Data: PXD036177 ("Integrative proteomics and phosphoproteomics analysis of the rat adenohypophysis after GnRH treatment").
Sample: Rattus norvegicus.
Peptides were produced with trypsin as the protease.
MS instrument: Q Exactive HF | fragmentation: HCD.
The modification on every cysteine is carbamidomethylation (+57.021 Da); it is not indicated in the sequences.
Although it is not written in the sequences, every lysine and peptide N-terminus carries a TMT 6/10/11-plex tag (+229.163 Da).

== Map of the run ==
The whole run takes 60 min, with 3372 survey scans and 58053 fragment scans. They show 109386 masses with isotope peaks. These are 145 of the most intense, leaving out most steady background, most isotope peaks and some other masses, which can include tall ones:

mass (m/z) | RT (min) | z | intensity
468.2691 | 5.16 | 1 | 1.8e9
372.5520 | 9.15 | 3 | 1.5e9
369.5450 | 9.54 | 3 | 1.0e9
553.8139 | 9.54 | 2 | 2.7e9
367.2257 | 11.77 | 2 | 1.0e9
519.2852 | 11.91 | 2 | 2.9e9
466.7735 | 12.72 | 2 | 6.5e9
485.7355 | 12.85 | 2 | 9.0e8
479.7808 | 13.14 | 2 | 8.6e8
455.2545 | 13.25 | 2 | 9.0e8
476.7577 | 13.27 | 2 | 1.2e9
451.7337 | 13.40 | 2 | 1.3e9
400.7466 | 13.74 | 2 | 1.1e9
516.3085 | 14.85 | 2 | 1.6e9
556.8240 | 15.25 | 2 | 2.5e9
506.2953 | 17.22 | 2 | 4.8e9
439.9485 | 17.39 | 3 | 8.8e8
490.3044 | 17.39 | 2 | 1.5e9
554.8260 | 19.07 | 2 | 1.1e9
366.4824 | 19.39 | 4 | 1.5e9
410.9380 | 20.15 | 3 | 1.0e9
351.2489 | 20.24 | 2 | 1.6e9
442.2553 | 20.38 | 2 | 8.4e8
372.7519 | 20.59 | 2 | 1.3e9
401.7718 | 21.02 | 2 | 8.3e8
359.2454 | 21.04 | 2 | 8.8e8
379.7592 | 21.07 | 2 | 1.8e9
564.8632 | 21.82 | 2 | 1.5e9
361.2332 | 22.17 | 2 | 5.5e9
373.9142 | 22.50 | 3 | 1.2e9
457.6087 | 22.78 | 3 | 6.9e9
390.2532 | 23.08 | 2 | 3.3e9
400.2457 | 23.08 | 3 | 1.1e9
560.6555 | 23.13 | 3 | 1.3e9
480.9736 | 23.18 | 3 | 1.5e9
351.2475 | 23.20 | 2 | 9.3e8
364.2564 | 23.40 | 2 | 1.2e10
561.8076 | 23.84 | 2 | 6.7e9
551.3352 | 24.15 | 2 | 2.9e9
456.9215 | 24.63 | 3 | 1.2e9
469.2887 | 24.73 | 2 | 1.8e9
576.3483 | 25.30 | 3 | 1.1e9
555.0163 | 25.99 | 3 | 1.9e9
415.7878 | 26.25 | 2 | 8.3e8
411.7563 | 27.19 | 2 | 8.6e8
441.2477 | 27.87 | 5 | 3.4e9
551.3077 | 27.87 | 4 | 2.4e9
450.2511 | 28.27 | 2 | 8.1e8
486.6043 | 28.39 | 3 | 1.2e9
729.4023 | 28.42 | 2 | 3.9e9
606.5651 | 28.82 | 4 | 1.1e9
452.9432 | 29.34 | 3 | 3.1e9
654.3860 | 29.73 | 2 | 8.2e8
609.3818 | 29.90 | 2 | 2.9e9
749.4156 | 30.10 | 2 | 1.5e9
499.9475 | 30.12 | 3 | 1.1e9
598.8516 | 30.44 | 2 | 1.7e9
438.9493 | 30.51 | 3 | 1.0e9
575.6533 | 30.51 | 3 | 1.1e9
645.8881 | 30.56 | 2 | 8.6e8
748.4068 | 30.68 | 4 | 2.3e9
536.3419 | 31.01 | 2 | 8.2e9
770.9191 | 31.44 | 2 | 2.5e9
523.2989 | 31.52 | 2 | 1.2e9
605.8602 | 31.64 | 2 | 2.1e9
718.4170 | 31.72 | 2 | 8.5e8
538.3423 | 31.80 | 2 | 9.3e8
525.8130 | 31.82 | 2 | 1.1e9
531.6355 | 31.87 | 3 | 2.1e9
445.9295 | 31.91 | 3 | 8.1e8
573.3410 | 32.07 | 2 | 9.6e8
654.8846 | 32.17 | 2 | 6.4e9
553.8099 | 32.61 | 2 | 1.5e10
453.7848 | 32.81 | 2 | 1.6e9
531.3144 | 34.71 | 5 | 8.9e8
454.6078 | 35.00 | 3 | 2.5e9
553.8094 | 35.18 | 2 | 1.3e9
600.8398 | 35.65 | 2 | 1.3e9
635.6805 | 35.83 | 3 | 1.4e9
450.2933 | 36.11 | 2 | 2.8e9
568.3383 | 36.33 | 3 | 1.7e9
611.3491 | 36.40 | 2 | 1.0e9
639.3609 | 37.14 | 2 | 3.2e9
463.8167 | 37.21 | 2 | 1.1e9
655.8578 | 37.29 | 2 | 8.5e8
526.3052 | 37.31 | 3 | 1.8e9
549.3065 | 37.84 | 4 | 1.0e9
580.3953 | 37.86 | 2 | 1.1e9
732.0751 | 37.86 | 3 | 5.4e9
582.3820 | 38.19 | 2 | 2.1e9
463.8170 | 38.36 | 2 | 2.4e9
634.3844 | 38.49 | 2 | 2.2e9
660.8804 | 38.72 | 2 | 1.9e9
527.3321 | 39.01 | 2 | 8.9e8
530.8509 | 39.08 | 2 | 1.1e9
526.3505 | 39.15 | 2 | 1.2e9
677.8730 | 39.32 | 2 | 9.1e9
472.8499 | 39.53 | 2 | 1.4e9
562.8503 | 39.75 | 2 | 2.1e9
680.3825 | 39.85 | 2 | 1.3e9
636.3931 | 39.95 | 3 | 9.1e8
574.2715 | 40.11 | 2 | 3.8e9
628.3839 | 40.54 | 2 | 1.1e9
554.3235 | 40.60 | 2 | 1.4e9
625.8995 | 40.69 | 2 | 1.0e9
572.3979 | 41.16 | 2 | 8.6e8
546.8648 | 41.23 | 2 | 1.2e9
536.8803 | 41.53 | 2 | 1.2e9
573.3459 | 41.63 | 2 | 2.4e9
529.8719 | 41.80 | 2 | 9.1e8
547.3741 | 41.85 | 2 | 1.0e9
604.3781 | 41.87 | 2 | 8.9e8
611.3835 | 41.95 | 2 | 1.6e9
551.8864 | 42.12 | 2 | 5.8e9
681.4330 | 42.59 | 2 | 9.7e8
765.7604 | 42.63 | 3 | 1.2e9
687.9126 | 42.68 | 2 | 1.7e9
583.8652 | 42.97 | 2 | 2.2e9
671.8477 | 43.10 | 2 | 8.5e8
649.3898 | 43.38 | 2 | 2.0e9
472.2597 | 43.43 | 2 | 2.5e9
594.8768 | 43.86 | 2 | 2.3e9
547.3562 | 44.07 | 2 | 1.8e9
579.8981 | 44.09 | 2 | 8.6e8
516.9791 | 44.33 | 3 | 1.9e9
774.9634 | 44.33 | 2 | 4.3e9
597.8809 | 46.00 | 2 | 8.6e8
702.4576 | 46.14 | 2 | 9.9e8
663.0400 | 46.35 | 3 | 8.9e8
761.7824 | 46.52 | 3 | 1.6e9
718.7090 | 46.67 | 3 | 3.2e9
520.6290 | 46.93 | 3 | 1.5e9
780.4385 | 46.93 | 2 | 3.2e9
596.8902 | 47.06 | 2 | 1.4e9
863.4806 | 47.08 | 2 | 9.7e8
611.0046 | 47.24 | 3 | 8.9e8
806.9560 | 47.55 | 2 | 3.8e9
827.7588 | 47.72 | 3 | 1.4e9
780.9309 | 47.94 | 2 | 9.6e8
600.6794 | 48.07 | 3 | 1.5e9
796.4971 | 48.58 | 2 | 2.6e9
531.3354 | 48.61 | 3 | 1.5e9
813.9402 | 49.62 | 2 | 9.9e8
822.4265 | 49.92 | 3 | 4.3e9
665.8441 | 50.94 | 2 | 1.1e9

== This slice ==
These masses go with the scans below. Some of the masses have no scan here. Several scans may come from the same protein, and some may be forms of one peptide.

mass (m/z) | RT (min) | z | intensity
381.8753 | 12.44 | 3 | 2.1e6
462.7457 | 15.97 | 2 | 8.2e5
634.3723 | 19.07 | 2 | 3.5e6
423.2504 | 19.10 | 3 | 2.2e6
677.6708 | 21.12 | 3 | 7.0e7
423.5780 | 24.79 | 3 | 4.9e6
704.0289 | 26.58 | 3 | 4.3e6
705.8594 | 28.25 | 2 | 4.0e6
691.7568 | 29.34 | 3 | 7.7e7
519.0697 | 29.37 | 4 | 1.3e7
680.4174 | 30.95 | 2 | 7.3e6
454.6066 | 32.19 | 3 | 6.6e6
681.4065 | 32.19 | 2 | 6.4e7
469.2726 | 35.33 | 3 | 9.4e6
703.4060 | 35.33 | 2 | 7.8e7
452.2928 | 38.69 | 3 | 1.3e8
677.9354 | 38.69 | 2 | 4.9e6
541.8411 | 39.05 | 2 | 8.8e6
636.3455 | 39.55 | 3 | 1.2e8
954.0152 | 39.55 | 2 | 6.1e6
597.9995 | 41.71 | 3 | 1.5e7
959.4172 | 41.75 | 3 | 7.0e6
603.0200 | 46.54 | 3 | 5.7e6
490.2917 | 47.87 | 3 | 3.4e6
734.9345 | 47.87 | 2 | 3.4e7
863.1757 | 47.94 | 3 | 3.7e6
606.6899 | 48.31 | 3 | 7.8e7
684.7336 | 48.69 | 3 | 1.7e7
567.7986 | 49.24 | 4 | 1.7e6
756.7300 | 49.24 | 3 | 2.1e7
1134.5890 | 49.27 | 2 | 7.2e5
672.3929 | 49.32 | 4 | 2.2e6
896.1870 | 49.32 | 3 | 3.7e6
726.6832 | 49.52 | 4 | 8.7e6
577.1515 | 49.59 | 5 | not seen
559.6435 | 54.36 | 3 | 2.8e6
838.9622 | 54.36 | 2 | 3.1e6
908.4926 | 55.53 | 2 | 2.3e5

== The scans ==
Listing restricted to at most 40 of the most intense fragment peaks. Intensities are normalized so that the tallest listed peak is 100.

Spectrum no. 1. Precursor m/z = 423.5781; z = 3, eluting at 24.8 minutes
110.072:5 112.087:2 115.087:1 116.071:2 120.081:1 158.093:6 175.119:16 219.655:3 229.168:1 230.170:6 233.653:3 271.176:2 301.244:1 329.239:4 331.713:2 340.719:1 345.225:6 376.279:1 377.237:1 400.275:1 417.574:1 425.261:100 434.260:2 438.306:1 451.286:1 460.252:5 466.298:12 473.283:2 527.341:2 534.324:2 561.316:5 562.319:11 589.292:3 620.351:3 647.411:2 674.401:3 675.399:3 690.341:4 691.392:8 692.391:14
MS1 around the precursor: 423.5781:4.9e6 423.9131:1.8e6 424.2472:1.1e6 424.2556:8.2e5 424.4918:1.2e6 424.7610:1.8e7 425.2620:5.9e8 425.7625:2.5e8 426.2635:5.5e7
Peak identities:
110.072 → imm. H
112.087 → imm. R-NH3
158.093 → y1-NH3
175.119 → y1
230.170 → tag ion
233.653 → b2(2+)
271.176 → y2-NH3
301.244 → a1
329.239 → b1
331.713 → b4-H2O(2+)
340.719 → b4(2+)
345.225 → y3
417.574 → prec-H2O(3+)
438.306 → a2
460.252 → y4
466.298 → b2
589.292 → y5
690.341 → y6
Suggested sequence: VHLTEN(deam)GLR
Match confidence: 0.99
Protein: Leucine--tRNA ligase, cytoplasmic (Lars1, Q5PPJ6)

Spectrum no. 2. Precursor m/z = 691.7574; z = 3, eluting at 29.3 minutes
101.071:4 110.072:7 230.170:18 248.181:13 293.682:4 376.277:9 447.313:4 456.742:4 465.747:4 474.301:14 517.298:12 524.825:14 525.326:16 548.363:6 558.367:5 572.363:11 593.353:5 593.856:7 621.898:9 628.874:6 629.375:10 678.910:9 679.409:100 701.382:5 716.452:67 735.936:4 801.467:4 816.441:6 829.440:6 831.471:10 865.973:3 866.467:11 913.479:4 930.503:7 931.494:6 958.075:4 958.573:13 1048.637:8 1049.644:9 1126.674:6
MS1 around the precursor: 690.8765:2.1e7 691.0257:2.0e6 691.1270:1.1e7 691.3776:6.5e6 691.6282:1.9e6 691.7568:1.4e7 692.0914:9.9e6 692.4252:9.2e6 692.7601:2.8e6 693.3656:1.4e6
Peak identities:
230.170 → tag ion
376.277 → y1
447.313 → y2
474.301 → b5(2+)
548.363 → y3
572.363 → b7(2+)
621.898 → b8(2+)
679.409 → b9(2+)
716.452 → y5
831.471 → y6
1126.674 → y9
Suggested sequence: SSSVKPVVDPATAK
Match confidence: 0.99
Protein: Anamorsin (Ciapin1, Q5XID1)

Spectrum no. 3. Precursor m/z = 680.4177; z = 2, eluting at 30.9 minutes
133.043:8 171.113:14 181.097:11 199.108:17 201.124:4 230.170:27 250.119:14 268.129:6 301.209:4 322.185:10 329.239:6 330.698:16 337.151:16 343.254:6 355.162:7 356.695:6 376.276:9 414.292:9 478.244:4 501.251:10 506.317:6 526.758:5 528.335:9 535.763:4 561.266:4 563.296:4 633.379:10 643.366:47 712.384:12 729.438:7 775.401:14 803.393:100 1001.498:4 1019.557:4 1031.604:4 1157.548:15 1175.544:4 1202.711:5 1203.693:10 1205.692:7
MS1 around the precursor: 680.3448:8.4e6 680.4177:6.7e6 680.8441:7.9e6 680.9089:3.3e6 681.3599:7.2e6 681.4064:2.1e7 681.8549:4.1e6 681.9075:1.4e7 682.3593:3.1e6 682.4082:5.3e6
Peak identities:
230.170 → tag ion
329.239 → b1
376.276 → y1
1031.604 → y7
Suggested sequence: VVAENLEK
Match confidence: 0.90
Protein: Beclin-1 (Becn1, Q91XJ1)

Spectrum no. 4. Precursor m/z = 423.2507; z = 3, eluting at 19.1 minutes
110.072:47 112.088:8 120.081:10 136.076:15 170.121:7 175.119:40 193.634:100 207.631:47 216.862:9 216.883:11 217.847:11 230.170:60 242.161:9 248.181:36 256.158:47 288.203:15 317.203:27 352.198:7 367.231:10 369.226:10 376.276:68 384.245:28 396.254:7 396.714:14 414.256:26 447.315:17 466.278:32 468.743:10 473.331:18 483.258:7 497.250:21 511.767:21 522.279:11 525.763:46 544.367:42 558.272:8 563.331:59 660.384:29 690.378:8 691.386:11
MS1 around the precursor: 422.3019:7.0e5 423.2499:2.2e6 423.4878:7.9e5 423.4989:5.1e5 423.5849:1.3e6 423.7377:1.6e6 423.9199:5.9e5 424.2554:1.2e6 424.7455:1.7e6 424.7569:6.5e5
Peak identities:
112.088 → imm. R-NH3
175.119 → y1
230.170 → tag ion
317.203 → b1
352.198 → y3-NH3
369.226 → y3
414.256 → b2
466.278 → y4
563.331 → y5
660.384 → y6
Suggested sequence: SPPPPPPPPR
Match confidence: 0.99
Protein: Enhancer trap locus 4 (Etl4, A0A8I6GEH8)

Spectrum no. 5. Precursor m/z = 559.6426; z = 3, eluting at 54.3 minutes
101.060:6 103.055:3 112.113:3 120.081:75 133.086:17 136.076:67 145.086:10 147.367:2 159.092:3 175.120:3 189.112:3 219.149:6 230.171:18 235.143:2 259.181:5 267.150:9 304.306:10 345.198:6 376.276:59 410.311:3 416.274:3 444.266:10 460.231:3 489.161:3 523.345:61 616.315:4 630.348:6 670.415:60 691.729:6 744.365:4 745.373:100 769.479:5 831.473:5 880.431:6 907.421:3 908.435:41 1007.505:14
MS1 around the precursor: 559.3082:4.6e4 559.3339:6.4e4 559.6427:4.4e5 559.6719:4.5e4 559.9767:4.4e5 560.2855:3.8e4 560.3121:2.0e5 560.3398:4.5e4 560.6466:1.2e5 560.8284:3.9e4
Peak identities:
120.081 → imm. F
136.076 → imm. Y
159.092 → imm. W
230.171 → tag ion
345.198 → b1
376.276 → y1
416.274 → a2
444.266 → b2
523.345 → y2
630.348 → b3
670.415 → y3
745.373 → b4
769.479 → y4
908.435 → b5
1007.505 → b6
Suggested sequence: DVWDYVFFK
Match confidence: 0.99
Protein: Leucine--tRNA ligase, cytoplasmic (Lars1, Q5PPJ6)

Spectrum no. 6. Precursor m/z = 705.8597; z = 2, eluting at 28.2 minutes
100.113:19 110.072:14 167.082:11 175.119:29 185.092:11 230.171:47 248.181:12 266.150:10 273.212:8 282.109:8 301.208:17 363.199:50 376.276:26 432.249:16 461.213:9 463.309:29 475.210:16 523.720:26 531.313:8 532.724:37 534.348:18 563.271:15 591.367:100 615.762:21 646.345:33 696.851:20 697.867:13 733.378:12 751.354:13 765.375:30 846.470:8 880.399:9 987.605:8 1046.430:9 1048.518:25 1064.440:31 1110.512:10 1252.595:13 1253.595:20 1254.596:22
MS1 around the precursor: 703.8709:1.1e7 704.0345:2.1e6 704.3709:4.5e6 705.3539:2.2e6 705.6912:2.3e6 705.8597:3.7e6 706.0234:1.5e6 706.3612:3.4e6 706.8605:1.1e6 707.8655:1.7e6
Peak identities:
175.119 → y1
230.171 → tag ion
273.212 → a1
301.208 → b1
363.199 → y3
432.249 → b2
531.313 → b3
646.345 → b4
696.851 → prec-H2O(2+)
733.378 → b5
765.375 → y7
880.399 → y8
1048.518 → b8
1110.512 → y10
Suggested sequence: AMVDSLSDTSR
Match confidence: 0.99
Protein: Enhancer trap locus 4 (Etl4, A0A8I6GEH8)

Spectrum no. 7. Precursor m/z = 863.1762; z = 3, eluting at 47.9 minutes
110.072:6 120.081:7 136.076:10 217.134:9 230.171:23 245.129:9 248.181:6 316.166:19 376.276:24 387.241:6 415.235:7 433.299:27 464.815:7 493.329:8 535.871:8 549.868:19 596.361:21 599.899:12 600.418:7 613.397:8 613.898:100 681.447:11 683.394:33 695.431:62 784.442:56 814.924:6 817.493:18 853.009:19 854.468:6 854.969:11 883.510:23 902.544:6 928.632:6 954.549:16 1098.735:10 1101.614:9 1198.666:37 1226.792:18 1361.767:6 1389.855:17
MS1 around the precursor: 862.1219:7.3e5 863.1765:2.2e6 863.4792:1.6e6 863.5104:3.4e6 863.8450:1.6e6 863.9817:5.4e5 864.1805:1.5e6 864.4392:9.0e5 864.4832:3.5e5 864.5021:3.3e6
Peak identities:
120.081 → imm. F
136.076 → imm. Y
217.134 → int PF-CO
230.171 → tag ion
245.129 → int PF
316.166 → int PFA
376.276 → y1
415.235 → int PFAV
433.299 → y2
464.815 → b4(2+)
493.329 → b5(2+)
549.868 → b6(2+)
596.361 → y3
613.898 → b7(2+)
683.394 → y4
695.431 → b8(2+)
784.442 → y5
817.493 → b10(2+)
853.009 → b11(2+)
883.510 → y6
902.544 → b12(2+)
928.632 → b4
954.549 → y7
1098.735 → b6
1101.614 → y8
1198.666 → y9
1226.792 → b7
1389.855 → b8
Suggested sequence: KVLEGLQYPFAVTSYGK
Match confidence: 0.99
Protein: Nidogen 1 (Nid1, F1LM84)

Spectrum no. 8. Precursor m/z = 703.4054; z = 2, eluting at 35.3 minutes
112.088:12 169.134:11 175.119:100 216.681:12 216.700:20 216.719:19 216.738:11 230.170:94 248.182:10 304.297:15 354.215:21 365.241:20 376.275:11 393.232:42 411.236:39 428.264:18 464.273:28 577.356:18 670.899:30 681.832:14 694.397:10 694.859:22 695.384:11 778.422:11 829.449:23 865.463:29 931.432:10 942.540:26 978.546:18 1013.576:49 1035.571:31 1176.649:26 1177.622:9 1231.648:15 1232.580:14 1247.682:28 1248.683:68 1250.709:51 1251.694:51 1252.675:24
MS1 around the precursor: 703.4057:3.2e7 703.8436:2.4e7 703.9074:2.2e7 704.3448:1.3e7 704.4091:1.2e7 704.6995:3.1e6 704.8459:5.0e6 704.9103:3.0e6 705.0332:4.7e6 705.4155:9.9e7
Peak identities:
112.088 → imm. R-NH3
175.119 → y1
230.170 → tag ion
354.215 → y3-NH3
365.241 → a1
393.232 → b1
411.236 → y4-NH3
428.264 → y4
464.273 → b2
577.356 → b3
694.397 → prec-H2O(2+)
778.422 → b5
829.449 → y8
865.463 → b6
942.540 → y9
978.546 → b7
1013.576 → y10
1035.571 → b8
Suggested sequence: YALSNSIGPVR
Match confidence: 0.99
Protein: Nidogen 1 (Nid1, F1LM84)

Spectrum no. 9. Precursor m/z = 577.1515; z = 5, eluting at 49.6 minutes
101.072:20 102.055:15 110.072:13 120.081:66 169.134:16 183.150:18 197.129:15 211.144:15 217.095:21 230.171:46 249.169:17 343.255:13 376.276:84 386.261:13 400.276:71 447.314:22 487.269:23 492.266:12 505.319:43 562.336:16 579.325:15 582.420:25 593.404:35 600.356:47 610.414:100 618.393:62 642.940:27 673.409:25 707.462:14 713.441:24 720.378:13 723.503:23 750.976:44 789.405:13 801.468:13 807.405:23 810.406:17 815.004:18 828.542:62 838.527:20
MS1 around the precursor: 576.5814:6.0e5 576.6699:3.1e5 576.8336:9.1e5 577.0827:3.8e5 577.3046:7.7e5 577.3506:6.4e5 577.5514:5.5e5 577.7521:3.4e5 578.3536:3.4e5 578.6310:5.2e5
Peak identities:
101.072 → imm. Q
102.055 → imm. E
183.150 → int PI-CO
211.144 → int PI
230.171 → tag ion
343.255 → b1
376.276 → y1
400.276 → b2
505.319 → y2
582.420 → a4
593.404 → y6(2+)
610.414 → b4
642.940 → y7(2+)
673.409 → int SEVK
707.462 → y8(2+)
723.503 → b5
750.976 → y9(2+)
815.004 → y10(2+)
828.542 → y5
838.527 → b6
Suggested sequence: IGPILDNSTLQSEVKPILEK
Match confidence: 0.99
Protein: Protein phosphatase 2 scaffold subunit A alpha (Ppp2r1a, A0ABK0M661)

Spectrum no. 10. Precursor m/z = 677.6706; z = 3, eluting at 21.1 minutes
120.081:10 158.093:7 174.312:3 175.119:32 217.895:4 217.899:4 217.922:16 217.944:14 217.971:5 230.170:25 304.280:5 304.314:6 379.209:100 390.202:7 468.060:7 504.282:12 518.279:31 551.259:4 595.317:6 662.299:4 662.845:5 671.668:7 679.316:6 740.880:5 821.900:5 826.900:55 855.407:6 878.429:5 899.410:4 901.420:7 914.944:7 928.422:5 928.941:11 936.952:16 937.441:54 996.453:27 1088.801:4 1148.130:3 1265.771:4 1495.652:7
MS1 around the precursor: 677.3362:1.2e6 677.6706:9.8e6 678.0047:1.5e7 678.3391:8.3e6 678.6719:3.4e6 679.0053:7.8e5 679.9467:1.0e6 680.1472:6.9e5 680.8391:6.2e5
Peak identities:
120.081 → imm. F
158.093 → y1-NH3
175.119 → y1
230.170 → tag ion
379.209 → y3
390.202 → b1
518.279 → b4(2+)
551.259 → y5
595.317 → b6(2+)
671.668 → prec-H2O(3+)
679.316 → y6
740.880 → b8(2+)
826.900 → b10(2+)
855.407 → b11(2+)
899.410 → y8
928.941 → b12(2+)
996.453 → y9
Suggested sequence: CQCKPGYQGDGFR
Match confidence: 0.99
Protein: Nidogen 1 (Nid1, F1LM84)

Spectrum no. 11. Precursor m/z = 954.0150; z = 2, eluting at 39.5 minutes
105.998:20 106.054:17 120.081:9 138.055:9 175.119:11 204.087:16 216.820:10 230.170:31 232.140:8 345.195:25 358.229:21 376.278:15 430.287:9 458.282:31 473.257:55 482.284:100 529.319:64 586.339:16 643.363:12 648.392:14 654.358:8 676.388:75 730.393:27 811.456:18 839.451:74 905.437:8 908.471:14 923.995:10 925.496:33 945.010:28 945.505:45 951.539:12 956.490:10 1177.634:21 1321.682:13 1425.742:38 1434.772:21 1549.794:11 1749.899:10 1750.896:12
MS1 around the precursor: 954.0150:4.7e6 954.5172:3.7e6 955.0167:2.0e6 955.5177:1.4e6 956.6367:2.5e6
Peak identities:
175.119 → y1
230.170 → tag ion
232.140 → y2
358.229 → b1
473.257 → b2
482.284 → y4
586.339 → b3
643.363 → b4
730.393 → b5
945.010 → prec-H2O(2+)
945.505 → prec-NH3(2+)
951.539 → y9
956.490 → b7
1177.634 → y11
1321.682 → y13
1425.742 → b12
1434.772 → y14
1549.794 → y15
Suggested sequence: QDLGSPEGIALDHLGR
Match confidence: 0.99
Protein: Nidogen 1 (Nid1, F1LM84)

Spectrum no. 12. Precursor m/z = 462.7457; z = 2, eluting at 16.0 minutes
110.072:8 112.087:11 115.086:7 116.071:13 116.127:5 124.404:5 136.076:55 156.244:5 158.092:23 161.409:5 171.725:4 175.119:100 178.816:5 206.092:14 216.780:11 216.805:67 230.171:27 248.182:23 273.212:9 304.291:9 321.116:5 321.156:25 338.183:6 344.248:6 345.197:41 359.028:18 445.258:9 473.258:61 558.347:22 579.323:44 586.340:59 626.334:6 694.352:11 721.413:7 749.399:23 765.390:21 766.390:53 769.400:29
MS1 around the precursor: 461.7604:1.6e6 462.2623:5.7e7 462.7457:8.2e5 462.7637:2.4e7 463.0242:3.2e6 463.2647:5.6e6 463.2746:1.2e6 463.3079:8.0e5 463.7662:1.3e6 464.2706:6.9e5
Peak identities: none
Suggested sequence: not identified

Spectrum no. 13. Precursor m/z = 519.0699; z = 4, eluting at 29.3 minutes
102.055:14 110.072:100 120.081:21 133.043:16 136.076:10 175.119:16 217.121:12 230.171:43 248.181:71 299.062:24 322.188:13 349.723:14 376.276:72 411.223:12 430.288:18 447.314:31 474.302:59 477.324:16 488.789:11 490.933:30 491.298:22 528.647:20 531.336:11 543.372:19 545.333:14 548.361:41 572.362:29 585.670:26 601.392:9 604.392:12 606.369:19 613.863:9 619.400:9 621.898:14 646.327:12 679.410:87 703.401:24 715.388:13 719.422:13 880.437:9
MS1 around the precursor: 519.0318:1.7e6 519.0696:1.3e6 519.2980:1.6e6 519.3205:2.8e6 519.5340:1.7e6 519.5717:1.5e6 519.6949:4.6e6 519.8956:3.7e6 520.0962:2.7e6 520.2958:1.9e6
Same neutral mass as scan 2, at another charge and at about the same time. The peaks in common include that scan's b5(2+), b7(2+), b8(2+), b9(2+), y1, y2 and y3.
Peak identities:
230.171 → tag ion
349.723 → y5-H2O(2+)
376.276 → y1
411.223 → int PVVD
430.288 → y2-NH3
447.314 → y2
474.302 → b5(2+)
531.336 → y3-NH3
548.361 → y3
572.362 → b7(2+)
601.392 → y4-H2O
619.400 → y4
621.898 → b8(2+)
679.410 → b9(2+)
719.422 → b10-NH3(2+)
Suggested sequence: SSSVKPVVDPATAK
Match confidence: 0.99
Protein: Anamorsin (Ciapin1, Q5XID1)

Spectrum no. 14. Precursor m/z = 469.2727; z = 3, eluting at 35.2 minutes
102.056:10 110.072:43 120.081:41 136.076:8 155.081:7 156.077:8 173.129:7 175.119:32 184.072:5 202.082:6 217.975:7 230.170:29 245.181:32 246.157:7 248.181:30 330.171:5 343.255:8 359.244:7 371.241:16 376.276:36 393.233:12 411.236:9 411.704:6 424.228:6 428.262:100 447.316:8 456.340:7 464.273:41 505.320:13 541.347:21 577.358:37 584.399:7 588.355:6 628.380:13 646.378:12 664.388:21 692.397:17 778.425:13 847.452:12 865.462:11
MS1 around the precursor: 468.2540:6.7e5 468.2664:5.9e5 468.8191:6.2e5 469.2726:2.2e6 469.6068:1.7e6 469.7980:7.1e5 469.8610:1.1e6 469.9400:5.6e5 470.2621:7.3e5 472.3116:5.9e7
The same neutral mass as scan 8, at another charge and at about the same time. The peaks in common include scan 8's b1, b2, b3, b5, b6, y1 and y4.
Peak identities:
136.076 → imm. Y
155.081 → int GP
175.119 → y1
184.072 → int SN-H2O
202.082 → int SN
230.170 → tag ion
371.241 → y3
393.233 → b1
411.236 → y4-NH3
428.262 → y4
464.273 → b2
541.347 → y5
577.358 → b3
628.380 → y6
646.378 → b4-H2O
664.388 → b4
778.425 → b5
847.452 → b6-H2O
865.462 → b6
Suggested sequence: YALSNSIGPVR
Match confidence: 0.99
Protein: Nidogen 1 (Nid1, F1LM84)

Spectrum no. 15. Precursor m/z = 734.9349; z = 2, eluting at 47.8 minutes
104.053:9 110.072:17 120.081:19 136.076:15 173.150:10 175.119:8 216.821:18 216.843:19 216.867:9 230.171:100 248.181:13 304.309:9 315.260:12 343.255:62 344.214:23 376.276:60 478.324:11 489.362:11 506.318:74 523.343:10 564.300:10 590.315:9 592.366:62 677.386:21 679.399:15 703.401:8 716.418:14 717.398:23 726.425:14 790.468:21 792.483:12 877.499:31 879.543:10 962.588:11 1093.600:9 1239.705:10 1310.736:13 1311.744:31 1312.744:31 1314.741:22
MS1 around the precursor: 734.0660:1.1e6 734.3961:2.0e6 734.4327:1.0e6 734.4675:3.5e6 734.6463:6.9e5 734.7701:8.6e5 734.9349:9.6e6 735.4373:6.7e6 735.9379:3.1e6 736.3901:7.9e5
Peak identities:
136.076 → imm. Y
230.171 → tag ion
376.276 → y1
489.362 → y2
590.315 → b3
703.401 → b4
726.425 → prec-NH3(2+)
879.543 → y5
1093.600 → b7
Suggested sequence: CSILNYLK
Match confidence: 0.99
Protein: Glutamate--cysteine ligase catalytic subunit (Gclc, P19468)

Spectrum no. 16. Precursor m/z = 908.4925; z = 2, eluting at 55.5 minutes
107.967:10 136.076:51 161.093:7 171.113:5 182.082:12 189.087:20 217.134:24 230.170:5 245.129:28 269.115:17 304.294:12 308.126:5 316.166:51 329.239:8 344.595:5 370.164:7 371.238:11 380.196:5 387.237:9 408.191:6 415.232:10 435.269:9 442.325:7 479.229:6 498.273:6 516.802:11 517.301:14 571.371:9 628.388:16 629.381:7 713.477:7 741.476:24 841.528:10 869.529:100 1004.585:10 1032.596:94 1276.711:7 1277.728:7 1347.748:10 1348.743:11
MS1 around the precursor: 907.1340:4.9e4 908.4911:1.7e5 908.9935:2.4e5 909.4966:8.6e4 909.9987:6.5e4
Peak identities:
136.076 → imm. Y
161.093 → int TS-CO
171.113 → int GL
182.082 → y1
189.087 → int TS
217.134 → int PF-CO
230.170 → tag ion
245.129 → int PF
269.115 → y2
316.166 → int PFA
329.239 → b1
370.164 → y3
408.191 → int YPF
415.232 → int PFAV
442.325 → b2
479.229 → int YPFA
571.371 → b3
628.388 → b4
713.477 → a5
741.476 → b5
869.529 → b6
1032.596 → b7
1276.711 → b9
1347.748 → b10
1348.743 → b10 13C
Suggested sequence: VLEGLQYPFAVTSY
Match confidence: 0.99
Protein: Nidogen 1 (Nid1, F1LM84)

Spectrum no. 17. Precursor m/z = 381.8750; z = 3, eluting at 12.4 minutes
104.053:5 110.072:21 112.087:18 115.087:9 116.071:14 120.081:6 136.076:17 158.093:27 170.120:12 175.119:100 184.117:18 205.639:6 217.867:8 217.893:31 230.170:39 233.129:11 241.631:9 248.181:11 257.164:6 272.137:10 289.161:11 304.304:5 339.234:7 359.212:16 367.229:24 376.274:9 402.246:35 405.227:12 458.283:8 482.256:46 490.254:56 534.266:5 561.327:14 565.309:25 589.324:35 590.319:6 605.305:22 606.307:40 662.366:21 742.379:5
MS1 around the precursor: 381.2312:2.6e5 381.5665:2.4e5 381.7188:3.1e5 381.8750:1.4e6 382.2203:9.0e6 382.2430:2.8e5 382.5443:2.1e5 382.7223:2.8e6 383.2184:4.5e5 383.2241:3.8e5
Peak identities:
110.072 → imm. H
112.087 → imm. R-NH3
136.076 → imm. Y
158.093 → y1-NH3
175.119 → y1
184.117 → b1(2+)
230.170 → tag ion
241.631 → b2(2+)
272.137 → y2-NH3
289.161 → y2
339.234 → a1
367.229 → b1
402.246 → y3
482.256 → b2
565.309 → y4
662.366 → y5
742.379 → b4
Suggested sequence: HDPYINR
Match confidence: 0.99
Protein: 5'-(N(7)-methylguanosine 5'-triphospho)-[mRNA] hydrolase (Dcp1b, D3ZZJ7)

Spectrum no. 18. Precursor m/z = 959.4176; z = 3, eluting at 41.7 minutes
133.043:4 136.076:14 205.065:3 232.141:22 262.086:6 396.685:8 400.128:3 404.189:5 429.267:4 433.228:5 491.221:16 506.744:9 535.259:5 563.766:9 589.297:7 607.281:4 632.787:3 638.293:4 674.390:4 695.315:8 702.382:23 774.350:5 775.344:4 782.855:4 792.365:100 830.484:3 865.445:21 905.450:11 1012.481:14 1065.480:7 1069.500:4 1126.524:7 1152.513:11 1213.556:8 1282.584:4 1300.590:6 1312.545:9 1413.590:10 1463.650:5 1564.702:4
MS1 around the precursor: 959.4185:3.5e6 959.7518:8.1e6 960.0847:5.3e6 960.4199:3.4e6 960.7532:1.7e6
Peak identities:
133.043 → imm. C(cam)
136.076 → imm. Y
205.065 → int M(ox)G
232.141 → y2
262.086 → int TC
396.685 → y8(2+)
404.189 → y4
429.267 → b2
491.221 → y5
589.297 → b3
638.293 → y6
674.390 → a4
695.315 → y7
702.382 → b4
774.350 → y8-H2O
775.344 → y8-NH3
792.365 → y8
865.445 → b5
905.450 → y9
1012.481 → b6
1065.480 → y10
1069.500 → b7
1126.524 → b8
1152.513 → y11
1213.556 → b9
1282.584 → b10-H2O
1300.590 → b10
1312.545 → y12
1413.590 → y13
1463.650 → b11
1564.702 → b12
Suggested sequence: AQCIYM(ox)GGSSYTCSCLPGFSGDGR
Match confidence: 0.99
Protein: Nidogen 1 (Nid1, F1LM84)

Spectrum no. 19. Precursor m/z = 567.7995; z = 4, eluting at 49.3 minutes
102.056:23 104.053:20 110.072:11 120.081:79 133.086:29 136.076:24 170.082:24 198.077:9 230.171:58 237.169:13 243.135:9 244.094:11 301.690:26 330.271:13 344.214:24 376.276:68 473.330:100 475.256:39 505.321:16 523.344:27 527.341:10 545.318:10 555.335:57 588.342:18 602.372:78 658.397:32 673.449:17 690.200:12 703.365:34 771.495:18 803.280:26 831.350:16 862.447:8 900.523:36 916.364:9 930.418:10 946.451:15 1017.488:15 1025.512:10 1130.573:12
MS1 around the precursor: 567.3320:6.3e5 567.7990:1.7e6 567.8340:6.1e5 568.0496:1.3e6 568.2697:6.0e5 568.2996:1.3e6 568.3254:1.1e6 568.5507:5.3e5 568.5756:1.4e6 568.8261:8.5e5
Peak identities:
102.056 → imm. E
104.053 → imm. M
136.076 → imm. Y
230.171 → tag ion
244.094 → int DAG
301.690 → y3(2+)
344.214 → b1
376.276 → y1
475.256 → b2
505.321 → y2
588.342 → b3
602.372 → y3
703.365 → b4
862.447 → y5
946.451 → b7
1017.488 → b8
1025.512 → y6
1130.573 → b9
Suggested sequence: NMIDAGDALIYMEPEK
Match confidence: 0.99
Protein: Leucine--tRNA ligase, cytoplasmic (Lars1, Q5PPJ6)

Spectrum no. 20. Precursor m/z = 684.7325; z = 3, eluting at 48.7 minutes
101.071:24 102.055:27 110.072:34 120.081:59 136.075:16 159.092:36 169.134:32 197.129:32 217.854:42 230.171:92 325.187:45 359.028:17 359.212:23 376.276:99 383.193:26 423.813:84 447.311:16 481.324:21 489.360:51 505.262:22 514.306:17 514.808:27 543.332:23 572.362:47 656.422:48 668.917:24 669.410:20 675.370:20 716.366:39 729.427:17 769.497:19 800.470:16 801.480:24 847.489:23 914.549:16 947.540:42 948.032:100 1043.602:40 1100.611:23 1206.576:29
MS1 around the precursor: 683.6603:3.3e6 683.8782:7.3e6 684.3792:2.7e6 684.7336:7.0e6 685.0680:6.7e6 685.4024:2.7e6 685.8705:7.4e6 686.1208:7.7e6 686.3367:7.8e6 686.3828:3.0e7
Peak identities:
102.055 → imm. E
120.081 → imm. F
230.171 → tag ion
359.212 → b1
376.276 → y1
423.813 → y3(2+)
481.324 → y4(2+)
668.917 → y7(2+)
716.366 → b4
847.489 → y10(2+)
1206.576 → b8
Suggested sequence: ELEDFVEDLKK
Match confidence: 0.98
Protein: Enhancer trap locus 4 (Etl4, A0A8I6GEH8)

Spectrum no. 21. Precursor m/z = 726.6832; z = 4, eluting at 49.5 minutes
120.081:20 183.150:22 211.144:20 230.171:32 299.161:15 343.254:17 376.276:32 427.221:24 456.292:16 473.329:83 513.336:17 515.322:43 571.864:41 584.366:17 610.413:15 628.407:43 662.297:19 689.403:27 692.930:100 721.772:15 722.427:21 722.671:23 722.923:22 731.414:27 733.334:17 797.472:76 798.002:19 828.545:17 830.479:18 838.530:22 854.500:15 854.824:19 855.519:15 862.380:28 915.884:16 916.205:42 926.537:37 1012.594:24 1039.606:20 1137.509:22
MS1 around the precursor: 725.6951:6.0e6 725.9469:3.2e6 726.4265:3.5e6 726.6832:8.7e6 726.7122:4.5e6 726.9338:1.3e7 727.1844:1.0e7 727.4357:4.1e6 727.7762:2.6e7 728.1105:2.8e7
Peak identities:
230.171 → tag ion
343.254 → b1
376.276 → y1
610.413 → b4
689.403 → y14(3+)
722.427 → prec-NH3(4+)
828.545 → y5
838.530 → b6
854.500 → y19(3+)
1039.606 → b8
Suggested sequence: IGPILDNSTLQSEVKPILEK and a sodium ion in place of a proton (+21.982 Da), position not fixed by the fragments
Match confidence: 0.40
Next best: something else 0.60
Protein: Protein phosphatase 2 scaffold subunit A alpha (Ppp2r1a, A0ABK0M661), if the peptide is right

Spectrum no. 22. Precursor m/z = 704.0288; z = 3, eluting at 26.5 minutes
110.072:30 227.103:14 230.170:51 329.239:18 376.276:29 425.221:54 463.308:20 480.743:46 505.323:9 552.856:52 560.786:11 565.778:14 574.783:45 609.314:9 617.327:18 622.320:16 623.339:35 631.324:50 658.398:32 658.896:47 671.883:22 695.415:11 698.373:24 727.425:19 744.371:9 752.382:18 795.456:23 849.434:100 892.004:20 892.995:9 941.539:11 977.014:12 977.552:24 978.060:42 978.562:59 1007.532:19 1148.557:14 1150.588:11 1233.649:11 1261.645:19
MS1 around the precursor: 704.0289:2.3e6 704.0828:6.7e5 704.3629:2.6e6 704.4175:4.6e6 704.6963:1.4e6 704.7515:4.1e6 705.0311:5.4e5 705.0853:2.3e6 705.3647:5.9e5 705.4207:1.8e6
Peak identities:
227.103 → int PE
230.170 → tag ion
376.276 → y1
425.221 → y5(2+)
463.308 → y2
480.743 → b6(2+)
565.778 → b8-H2O(2+)
574.783 → b8(2+)
622.320 → b9-H2O(2+)
623.339 → y3
631.324 → b9(2+)
744.371 → b11(2+)
752.382 → y4
849.434 → y5
1148.557 → b8
1150.588 → y8
1233.649 → a9
1261.645 → b9
Suggested sequence: DRCLADSTLPECSK
Match confidence: 0.99
Protein: Afamin (Afm, P36953)

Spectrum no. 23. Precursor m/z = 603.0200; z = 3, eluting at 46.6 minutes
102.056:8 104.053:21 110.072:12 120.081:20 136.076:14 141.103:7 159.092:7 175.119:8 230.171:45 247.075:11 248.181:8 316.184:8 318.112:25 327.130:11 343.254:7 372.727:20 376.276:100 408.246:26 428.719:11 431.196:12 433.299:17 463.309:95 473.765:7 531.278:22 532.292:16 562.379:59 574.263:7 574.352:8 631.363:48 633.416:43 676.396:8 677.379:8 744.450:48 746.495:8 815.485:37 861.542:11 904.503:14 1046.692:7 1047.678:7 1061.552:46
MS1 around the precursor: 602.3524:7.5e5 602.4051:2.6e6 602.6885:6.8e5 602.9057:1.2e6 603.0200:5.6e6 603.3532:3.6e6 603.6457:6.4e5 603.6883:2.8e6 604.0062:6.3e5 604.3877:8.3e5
Peak identities:
104.053 → imm. M
230.171 → tag ion
247.075 → int MD
318.112 → int AMD
376.276 → y1
431.196 → int IAMD
463.309 → y2
532.292 → b3
562.379 → y3
631.363 → b4
633.416 → y4
744.450 → b5
746.495 → y5
815.485 → b6
1061.552 → b8
Suggested sequence: TNSVIAMDLAVSK
Match confidence: 0.99
Protein: Nidogen 1 (Nid1, F1LM84)

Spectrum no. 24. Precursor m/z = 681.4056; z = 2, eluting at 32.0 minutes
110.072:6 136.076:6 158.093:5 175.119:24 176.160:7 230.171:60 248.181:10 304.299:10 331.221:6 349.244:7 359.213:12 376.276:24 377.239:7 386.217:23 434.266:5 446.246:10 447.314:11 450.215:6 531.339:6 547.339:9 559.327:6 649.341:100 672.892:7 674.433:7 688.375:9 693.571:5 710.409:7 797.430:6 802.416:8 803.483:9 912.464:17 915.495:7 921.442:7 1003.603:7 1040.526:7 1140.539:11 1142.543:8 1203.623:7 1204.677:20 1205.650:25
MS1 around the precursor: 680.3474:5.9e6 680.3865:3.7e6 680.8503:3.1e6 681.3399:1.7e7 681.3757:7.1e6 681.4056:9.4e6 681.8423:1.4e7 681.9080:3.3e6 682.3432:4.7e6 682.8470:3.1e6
Peak identities:
230.171 → tag ion
331.221 → a1
359.213 → b1
376.276 → y1
446.246 → b2
447.314 → y2
531.339 → a3
559.327 → b3
672.892 → prec-NH3(2+)
688.375 → b4
802.416 → b5
803.483 → y5
915.495 → b6
1003.603 → y7
Suggested sequence: ESIENLAK
Match confidence: 0.99
Protein: Nidogen 1 (Nid1, F1LM84)
Another precursor seems to contribute: FGLYSDQM(ox)R, 2+, precursor 681.34. Ions: y1 175.119, y3 450.215, b4 710.409, b6 912.464, b7 1040.526

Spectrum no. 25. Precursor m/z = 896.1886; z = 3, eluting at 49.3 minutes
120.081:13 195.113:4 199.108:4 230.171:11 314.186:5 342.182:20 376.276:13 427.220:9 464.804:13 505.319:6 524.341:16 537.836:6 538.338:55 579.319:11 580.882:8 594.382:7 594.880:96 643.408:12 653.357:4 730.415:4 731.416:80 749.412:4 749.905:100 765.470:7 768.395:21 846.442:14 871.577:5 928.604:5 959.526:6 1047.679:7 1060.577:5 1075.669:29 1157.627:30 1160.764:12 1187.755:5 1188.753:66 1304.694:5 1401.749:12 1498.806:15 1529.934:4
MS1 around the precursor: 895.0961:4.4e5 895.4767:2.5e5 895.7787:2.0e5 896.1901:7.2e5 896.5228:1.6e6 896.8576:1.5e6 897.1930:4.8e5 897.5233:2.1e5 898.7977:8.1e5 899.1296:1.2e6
Peak identities:
120.081 → imm. F
195.113 → int PP
199.108 → int PT
230.171 → tag ion
342.182 → int PPF
376.276 → y1
427.220 → int PTLD
464.804 → b5(2+)
505.319 → y2
538.338 → b6(2+)
579.319 → y8(2+)
594.880 → b7(2+)
643.408 → b8(2+)
731.416 → y4
749.905 → y11(2+)
765.470 → b10(2+)
846.442 → y5
871.577 → b4
928.604 → b5
959.526 → y6
1047.679 → a6
1060.577 → y7
1075.669 → b6
1157.627 → y8
1160.764 → a7
1188.753 → b7
1304.694 → y9
1401.749 → y10
1498.806 → y11
1529.934 → b10
Suggested sequence: KANVGFLPPFPTLDPEEK
Match confidence: 0.99
Protein: Afamin (Afm, P36953)

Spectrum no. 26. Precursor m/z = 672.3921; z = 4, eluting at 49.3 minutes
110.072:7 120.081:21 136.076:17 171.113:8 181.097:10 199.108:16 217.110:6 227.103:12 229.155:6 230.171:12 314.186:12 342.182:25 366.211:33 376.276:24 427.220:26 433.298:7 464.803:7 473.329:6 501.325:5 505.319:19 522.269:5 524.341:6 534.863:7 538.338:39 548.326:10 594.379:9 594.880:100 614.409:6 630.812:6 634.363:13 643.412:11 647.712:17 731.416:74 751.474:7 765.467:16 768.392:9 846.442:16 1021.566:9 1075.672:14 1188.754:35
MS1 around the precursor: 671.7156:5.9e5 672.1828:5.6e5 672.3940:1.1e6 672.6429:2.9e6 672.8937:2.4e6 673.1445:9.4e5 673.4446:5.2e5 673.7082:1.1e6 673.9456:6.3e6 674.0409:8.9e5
Same neutral mass as scan 25, at another charge and at about the same time. The peaks in common include scan 25's b7, b7(2+), b8(2+), b10(2+), y1, y2, y4 and y5.
Peak identities:
120.081 → imm. F
171.113 → int PT-CO
181.097 → int PT-H2O
199.108 → int PT
227.103 → int PE
230.171 → tag ion
342.182 → int PPF
366.211 → y4(2+)
376.276 → y1
427.220 → int PTLD
464.803 → b5(2+)
505.319 → y2
538.338 → b6(2+)
594.880 → b7(2+)
634.363 → y3
643.412 → b8(2+)
731.416 → y4
765.467 → b10(2+)
846.442 → y5
1075.672 → b6
1188.754 → b7
Suggested sequence: KANVGFLPPFPTLDPEEK
Match confidence: 0.99
Protein: Afamin (Afm, P36953)

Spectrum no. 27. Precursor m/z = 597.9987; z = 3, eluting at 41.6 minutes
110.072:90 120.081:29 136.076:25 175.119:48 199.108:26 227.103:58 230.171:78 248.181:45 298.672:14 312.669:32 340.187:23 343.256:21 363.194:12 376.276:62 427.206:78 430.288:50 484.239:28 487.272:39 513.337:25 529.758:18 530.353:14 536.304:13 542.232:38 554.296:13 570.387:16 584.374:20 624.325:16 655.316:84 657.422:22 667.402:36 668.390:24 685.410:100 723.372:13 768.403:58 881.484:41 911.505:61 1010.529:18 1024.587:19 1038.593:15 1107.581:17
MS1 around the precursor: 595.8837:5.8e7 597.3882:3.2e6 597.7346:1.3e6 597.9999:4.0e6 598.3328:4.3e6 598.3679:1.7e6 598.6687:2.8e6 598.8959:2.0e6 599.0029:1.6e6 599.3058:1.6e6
Peak identities:
110.072 → imm. H
175.119 → y1
199.108 → int PE-CO
227.103 → int PE
230.171 → tag ion
340.187 → int PEL
343.256 → b1
427.206 → y3
430.288 → b2
542.232 → y4
554.296 → y9(2+)
624.325 → y11-H2O(2+)
655.316 → y5
667.402 → b5-H2O
685.410 → b5
768.403 → y6
881.484 → y7
911.505 → b7
1010.529 → y8
1024.587 → b8
1107.581 → y9
Suggested sequence: LSPASPELILDHDR
Match confidence: 0.99
Protein: Coiled-coil domain-containing protein 91 (Ccdc91, Q6AY97)

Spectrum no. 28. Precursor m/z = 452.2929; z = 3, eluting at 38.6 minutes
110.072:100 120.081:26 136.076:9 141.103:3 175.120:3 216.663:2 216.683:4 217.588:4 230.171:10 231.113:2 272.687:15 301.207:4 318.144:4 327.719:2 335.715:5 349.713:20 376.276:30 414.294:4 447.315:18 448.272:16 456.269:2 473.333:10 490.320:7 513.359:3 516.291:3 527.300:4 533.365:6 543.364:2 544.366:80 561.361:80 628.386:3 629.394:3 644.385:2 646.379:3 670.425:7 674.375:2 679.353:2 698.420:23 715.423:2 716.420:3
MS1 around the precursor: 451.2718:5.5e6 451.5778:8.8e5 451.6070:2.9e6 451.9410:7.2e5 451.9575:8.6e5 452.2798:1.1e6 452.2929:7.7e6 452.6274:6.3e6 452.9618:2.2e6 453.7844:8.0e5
Peak identities:
110.072 → imm. H
120.081 → imm. F
230.171 → tag ion
272.687 → y3(2+)
301.207 → b1
349.713 → b4(2+)
376.276 → y1
447.315 → y2
448.272 → b2
533.365 → a3
544.366 → y3
561.361 → b3
670.425 → a4
698.420 → b4
Suggested sequence: AFLHIPAK
Match confidence: 0.99
Protein: Nidogen 1 (Nid1, F1LM84)

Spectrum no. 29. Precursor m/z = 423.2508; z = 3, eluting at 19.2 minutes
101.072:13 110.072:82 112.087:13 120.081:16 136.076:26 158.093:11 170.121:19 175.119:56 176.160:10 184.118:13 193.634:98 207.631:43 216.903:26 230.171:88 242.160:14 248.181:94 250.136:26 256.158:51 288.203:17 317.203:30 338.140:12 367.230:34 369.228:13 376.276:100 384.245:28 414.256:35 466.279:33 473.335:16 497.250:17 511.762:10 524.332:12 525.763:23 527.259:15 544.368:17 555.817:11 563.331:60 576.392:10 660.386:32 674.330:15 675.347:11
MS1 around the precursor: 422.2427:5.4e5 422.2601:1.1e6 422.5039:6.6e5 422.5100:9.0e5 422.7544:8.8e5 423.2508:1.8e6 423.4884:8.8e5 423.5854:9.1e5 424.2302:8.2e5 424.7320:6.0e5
The same precursor as scan 4 and at about the same time. The peaks in common include that scan's b1, b2, y1, y3, y4, y5 and y6.
Peak identities:
112.087 → imm. R-NH3
158.093 → y1-NH3
175.119 → y1
230.171 → tag ion
317.203 → b1
369.228 → y3
414.256 → b2
466.279 → y4
563.331 → y5
660.386 → y6
Suggested sequence: SPPPPPPPPR
Match confidence: 0.99
Protein: Enhancer trap locus 4 (Etl4, A0A8I6GEH8)

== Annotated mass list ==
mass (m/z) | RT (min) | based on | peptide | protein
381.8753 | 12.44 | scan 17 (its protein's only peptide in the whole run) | HDPYINR | Dcp1b (rests on one peptide)
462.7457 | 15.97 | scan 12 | unassigned | -
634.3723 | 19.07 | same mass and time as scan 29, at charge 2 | SPPPPPPPPR | Etl4
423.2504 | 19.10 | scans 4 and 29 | SPPPPPPPPR | Etl4
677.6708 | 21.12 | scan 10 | CQCKPGYQGDGFR | Nid1
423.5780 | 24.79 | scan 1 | VHLTEN(deam)GLR | Lars1
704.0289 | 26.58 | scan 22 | DRCLADSTLPECSK | Afm
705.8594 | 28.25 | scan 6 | AMVDSLSDTSR | Etl4
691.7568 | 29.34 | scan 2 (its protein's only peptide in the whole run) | SSSVKPVVDPATAK | Ciapin1 (rests on one peptide)
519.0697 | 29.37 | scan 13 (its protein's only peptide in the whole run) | SSSVKPVVDPATAK | Ciapin1 (rests on one peptide)
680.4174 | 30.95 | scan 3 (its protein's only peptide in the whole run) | VVAENLEK | Becn1 (rests on one peptide)
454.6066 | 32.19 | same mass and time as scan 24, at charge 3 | ESIENLAK | Nid1
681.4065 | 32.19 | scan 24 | ESIENLAK | Nid1
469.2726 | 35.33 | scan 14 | YALSNSIGPVR | Nid1
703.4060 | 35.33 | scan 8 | YALSNSIGPVR | Nid1
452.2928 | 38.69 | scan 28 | AFLHIPAK | Nid1
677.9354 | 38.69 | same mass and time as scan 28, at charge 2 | AFLHIPAK | Nid1
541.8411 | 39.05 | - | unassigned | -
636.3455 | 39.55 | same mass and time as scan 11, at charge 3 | QDLGSPEGIALDHLGR | Nid1
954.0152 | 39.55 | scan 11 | QDLGSPEGIALDHLGR | Nid1
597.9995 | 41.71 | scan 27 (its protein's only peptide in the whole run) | LSPASPELILDHDR | Ccdc91 (rests on one peptide)
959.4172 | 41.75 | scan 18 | AQCIYM(ox)GGSSYTCSCLPGFSGDGR | Nid1
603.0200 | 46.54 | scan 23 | TNSVIAMDLAVSK | Nid1
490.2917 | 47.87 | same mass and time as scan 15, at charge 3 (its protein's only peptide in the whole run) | CSILNYLK | Gclc (rests on one peptide)
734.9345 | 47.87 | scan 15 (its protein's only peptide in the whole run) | CSILNYLK | Gclc (rests on one peptide)
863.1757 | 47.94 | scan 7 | KVLEGLQYPFAVTSYGK | Nid1
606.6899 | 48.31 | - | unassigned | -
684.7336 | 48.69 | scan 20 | ELEDFVEDLKK | Etl4
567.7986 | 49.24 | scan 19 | NMIDAGDALIYMEPEK | Lars1
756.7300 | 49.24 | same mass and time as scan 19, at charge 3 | NMIDAGDALIYMEPEK | Lars1
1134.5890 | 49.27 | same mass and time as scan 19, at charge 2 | NMIDAGDALIYMEPEK | Lars1
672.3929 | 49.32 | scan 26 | KANVGFLPPFPTLDPEEK | Afm
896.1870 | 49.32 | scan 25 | KANVGFLPPFPTLDPEEK | Afm
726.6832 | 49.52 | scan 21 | IGPILDNSTLQSEVKPILEK with a sodium ion in place of a proton (+21.982 Da) (unlocalised) (only a guess) | Ppp2r1a, if the peptide is right
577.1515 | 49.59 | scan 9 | IGPILDNSTLQSEVKPILEK | Ppp2r1a
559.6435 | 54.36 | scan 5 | DVWDYVFFK | Lars1
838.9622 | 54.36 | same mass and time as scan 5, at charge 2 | DVWDYVFFK | Lars1
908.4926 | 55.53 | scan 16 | VLEGLQYPFAVTSY | Nid1

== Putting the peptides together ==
- Scans 1, 5 and 19: 3 peptides of Leucine--tRNA ligase, cytoplasmic (Lars1, Q5PPJ6). These scans cover residues 499-514, 635-643 and 1158-1166 of its 1178 residues.
- Scans 4, 6, 20 and 29: 3 peptides of Enhancer trap locus 4 (Etl4, A0A8I6GEH8). These scans cover residues 779-789, 1099-1108 and 1274-1284 of its 1992 residues.
- Scans 7, 8, 10, 11, 14, 16, 18, 23, 24 and 28: 9 peptides of Nidogen 1 (Nid1, F1LM84). These scans cover residues 244-251, 650-660, 774-797, 825-837, 970-977, 1017-1032, 1144-1160 and 1169-1181 of its 1246 residues.
- Scans 22, 25 and 26: 2 peptides of Afamin (Afm, P36953). These scans cover residues 75-88 and 130-147 of its 608 residues.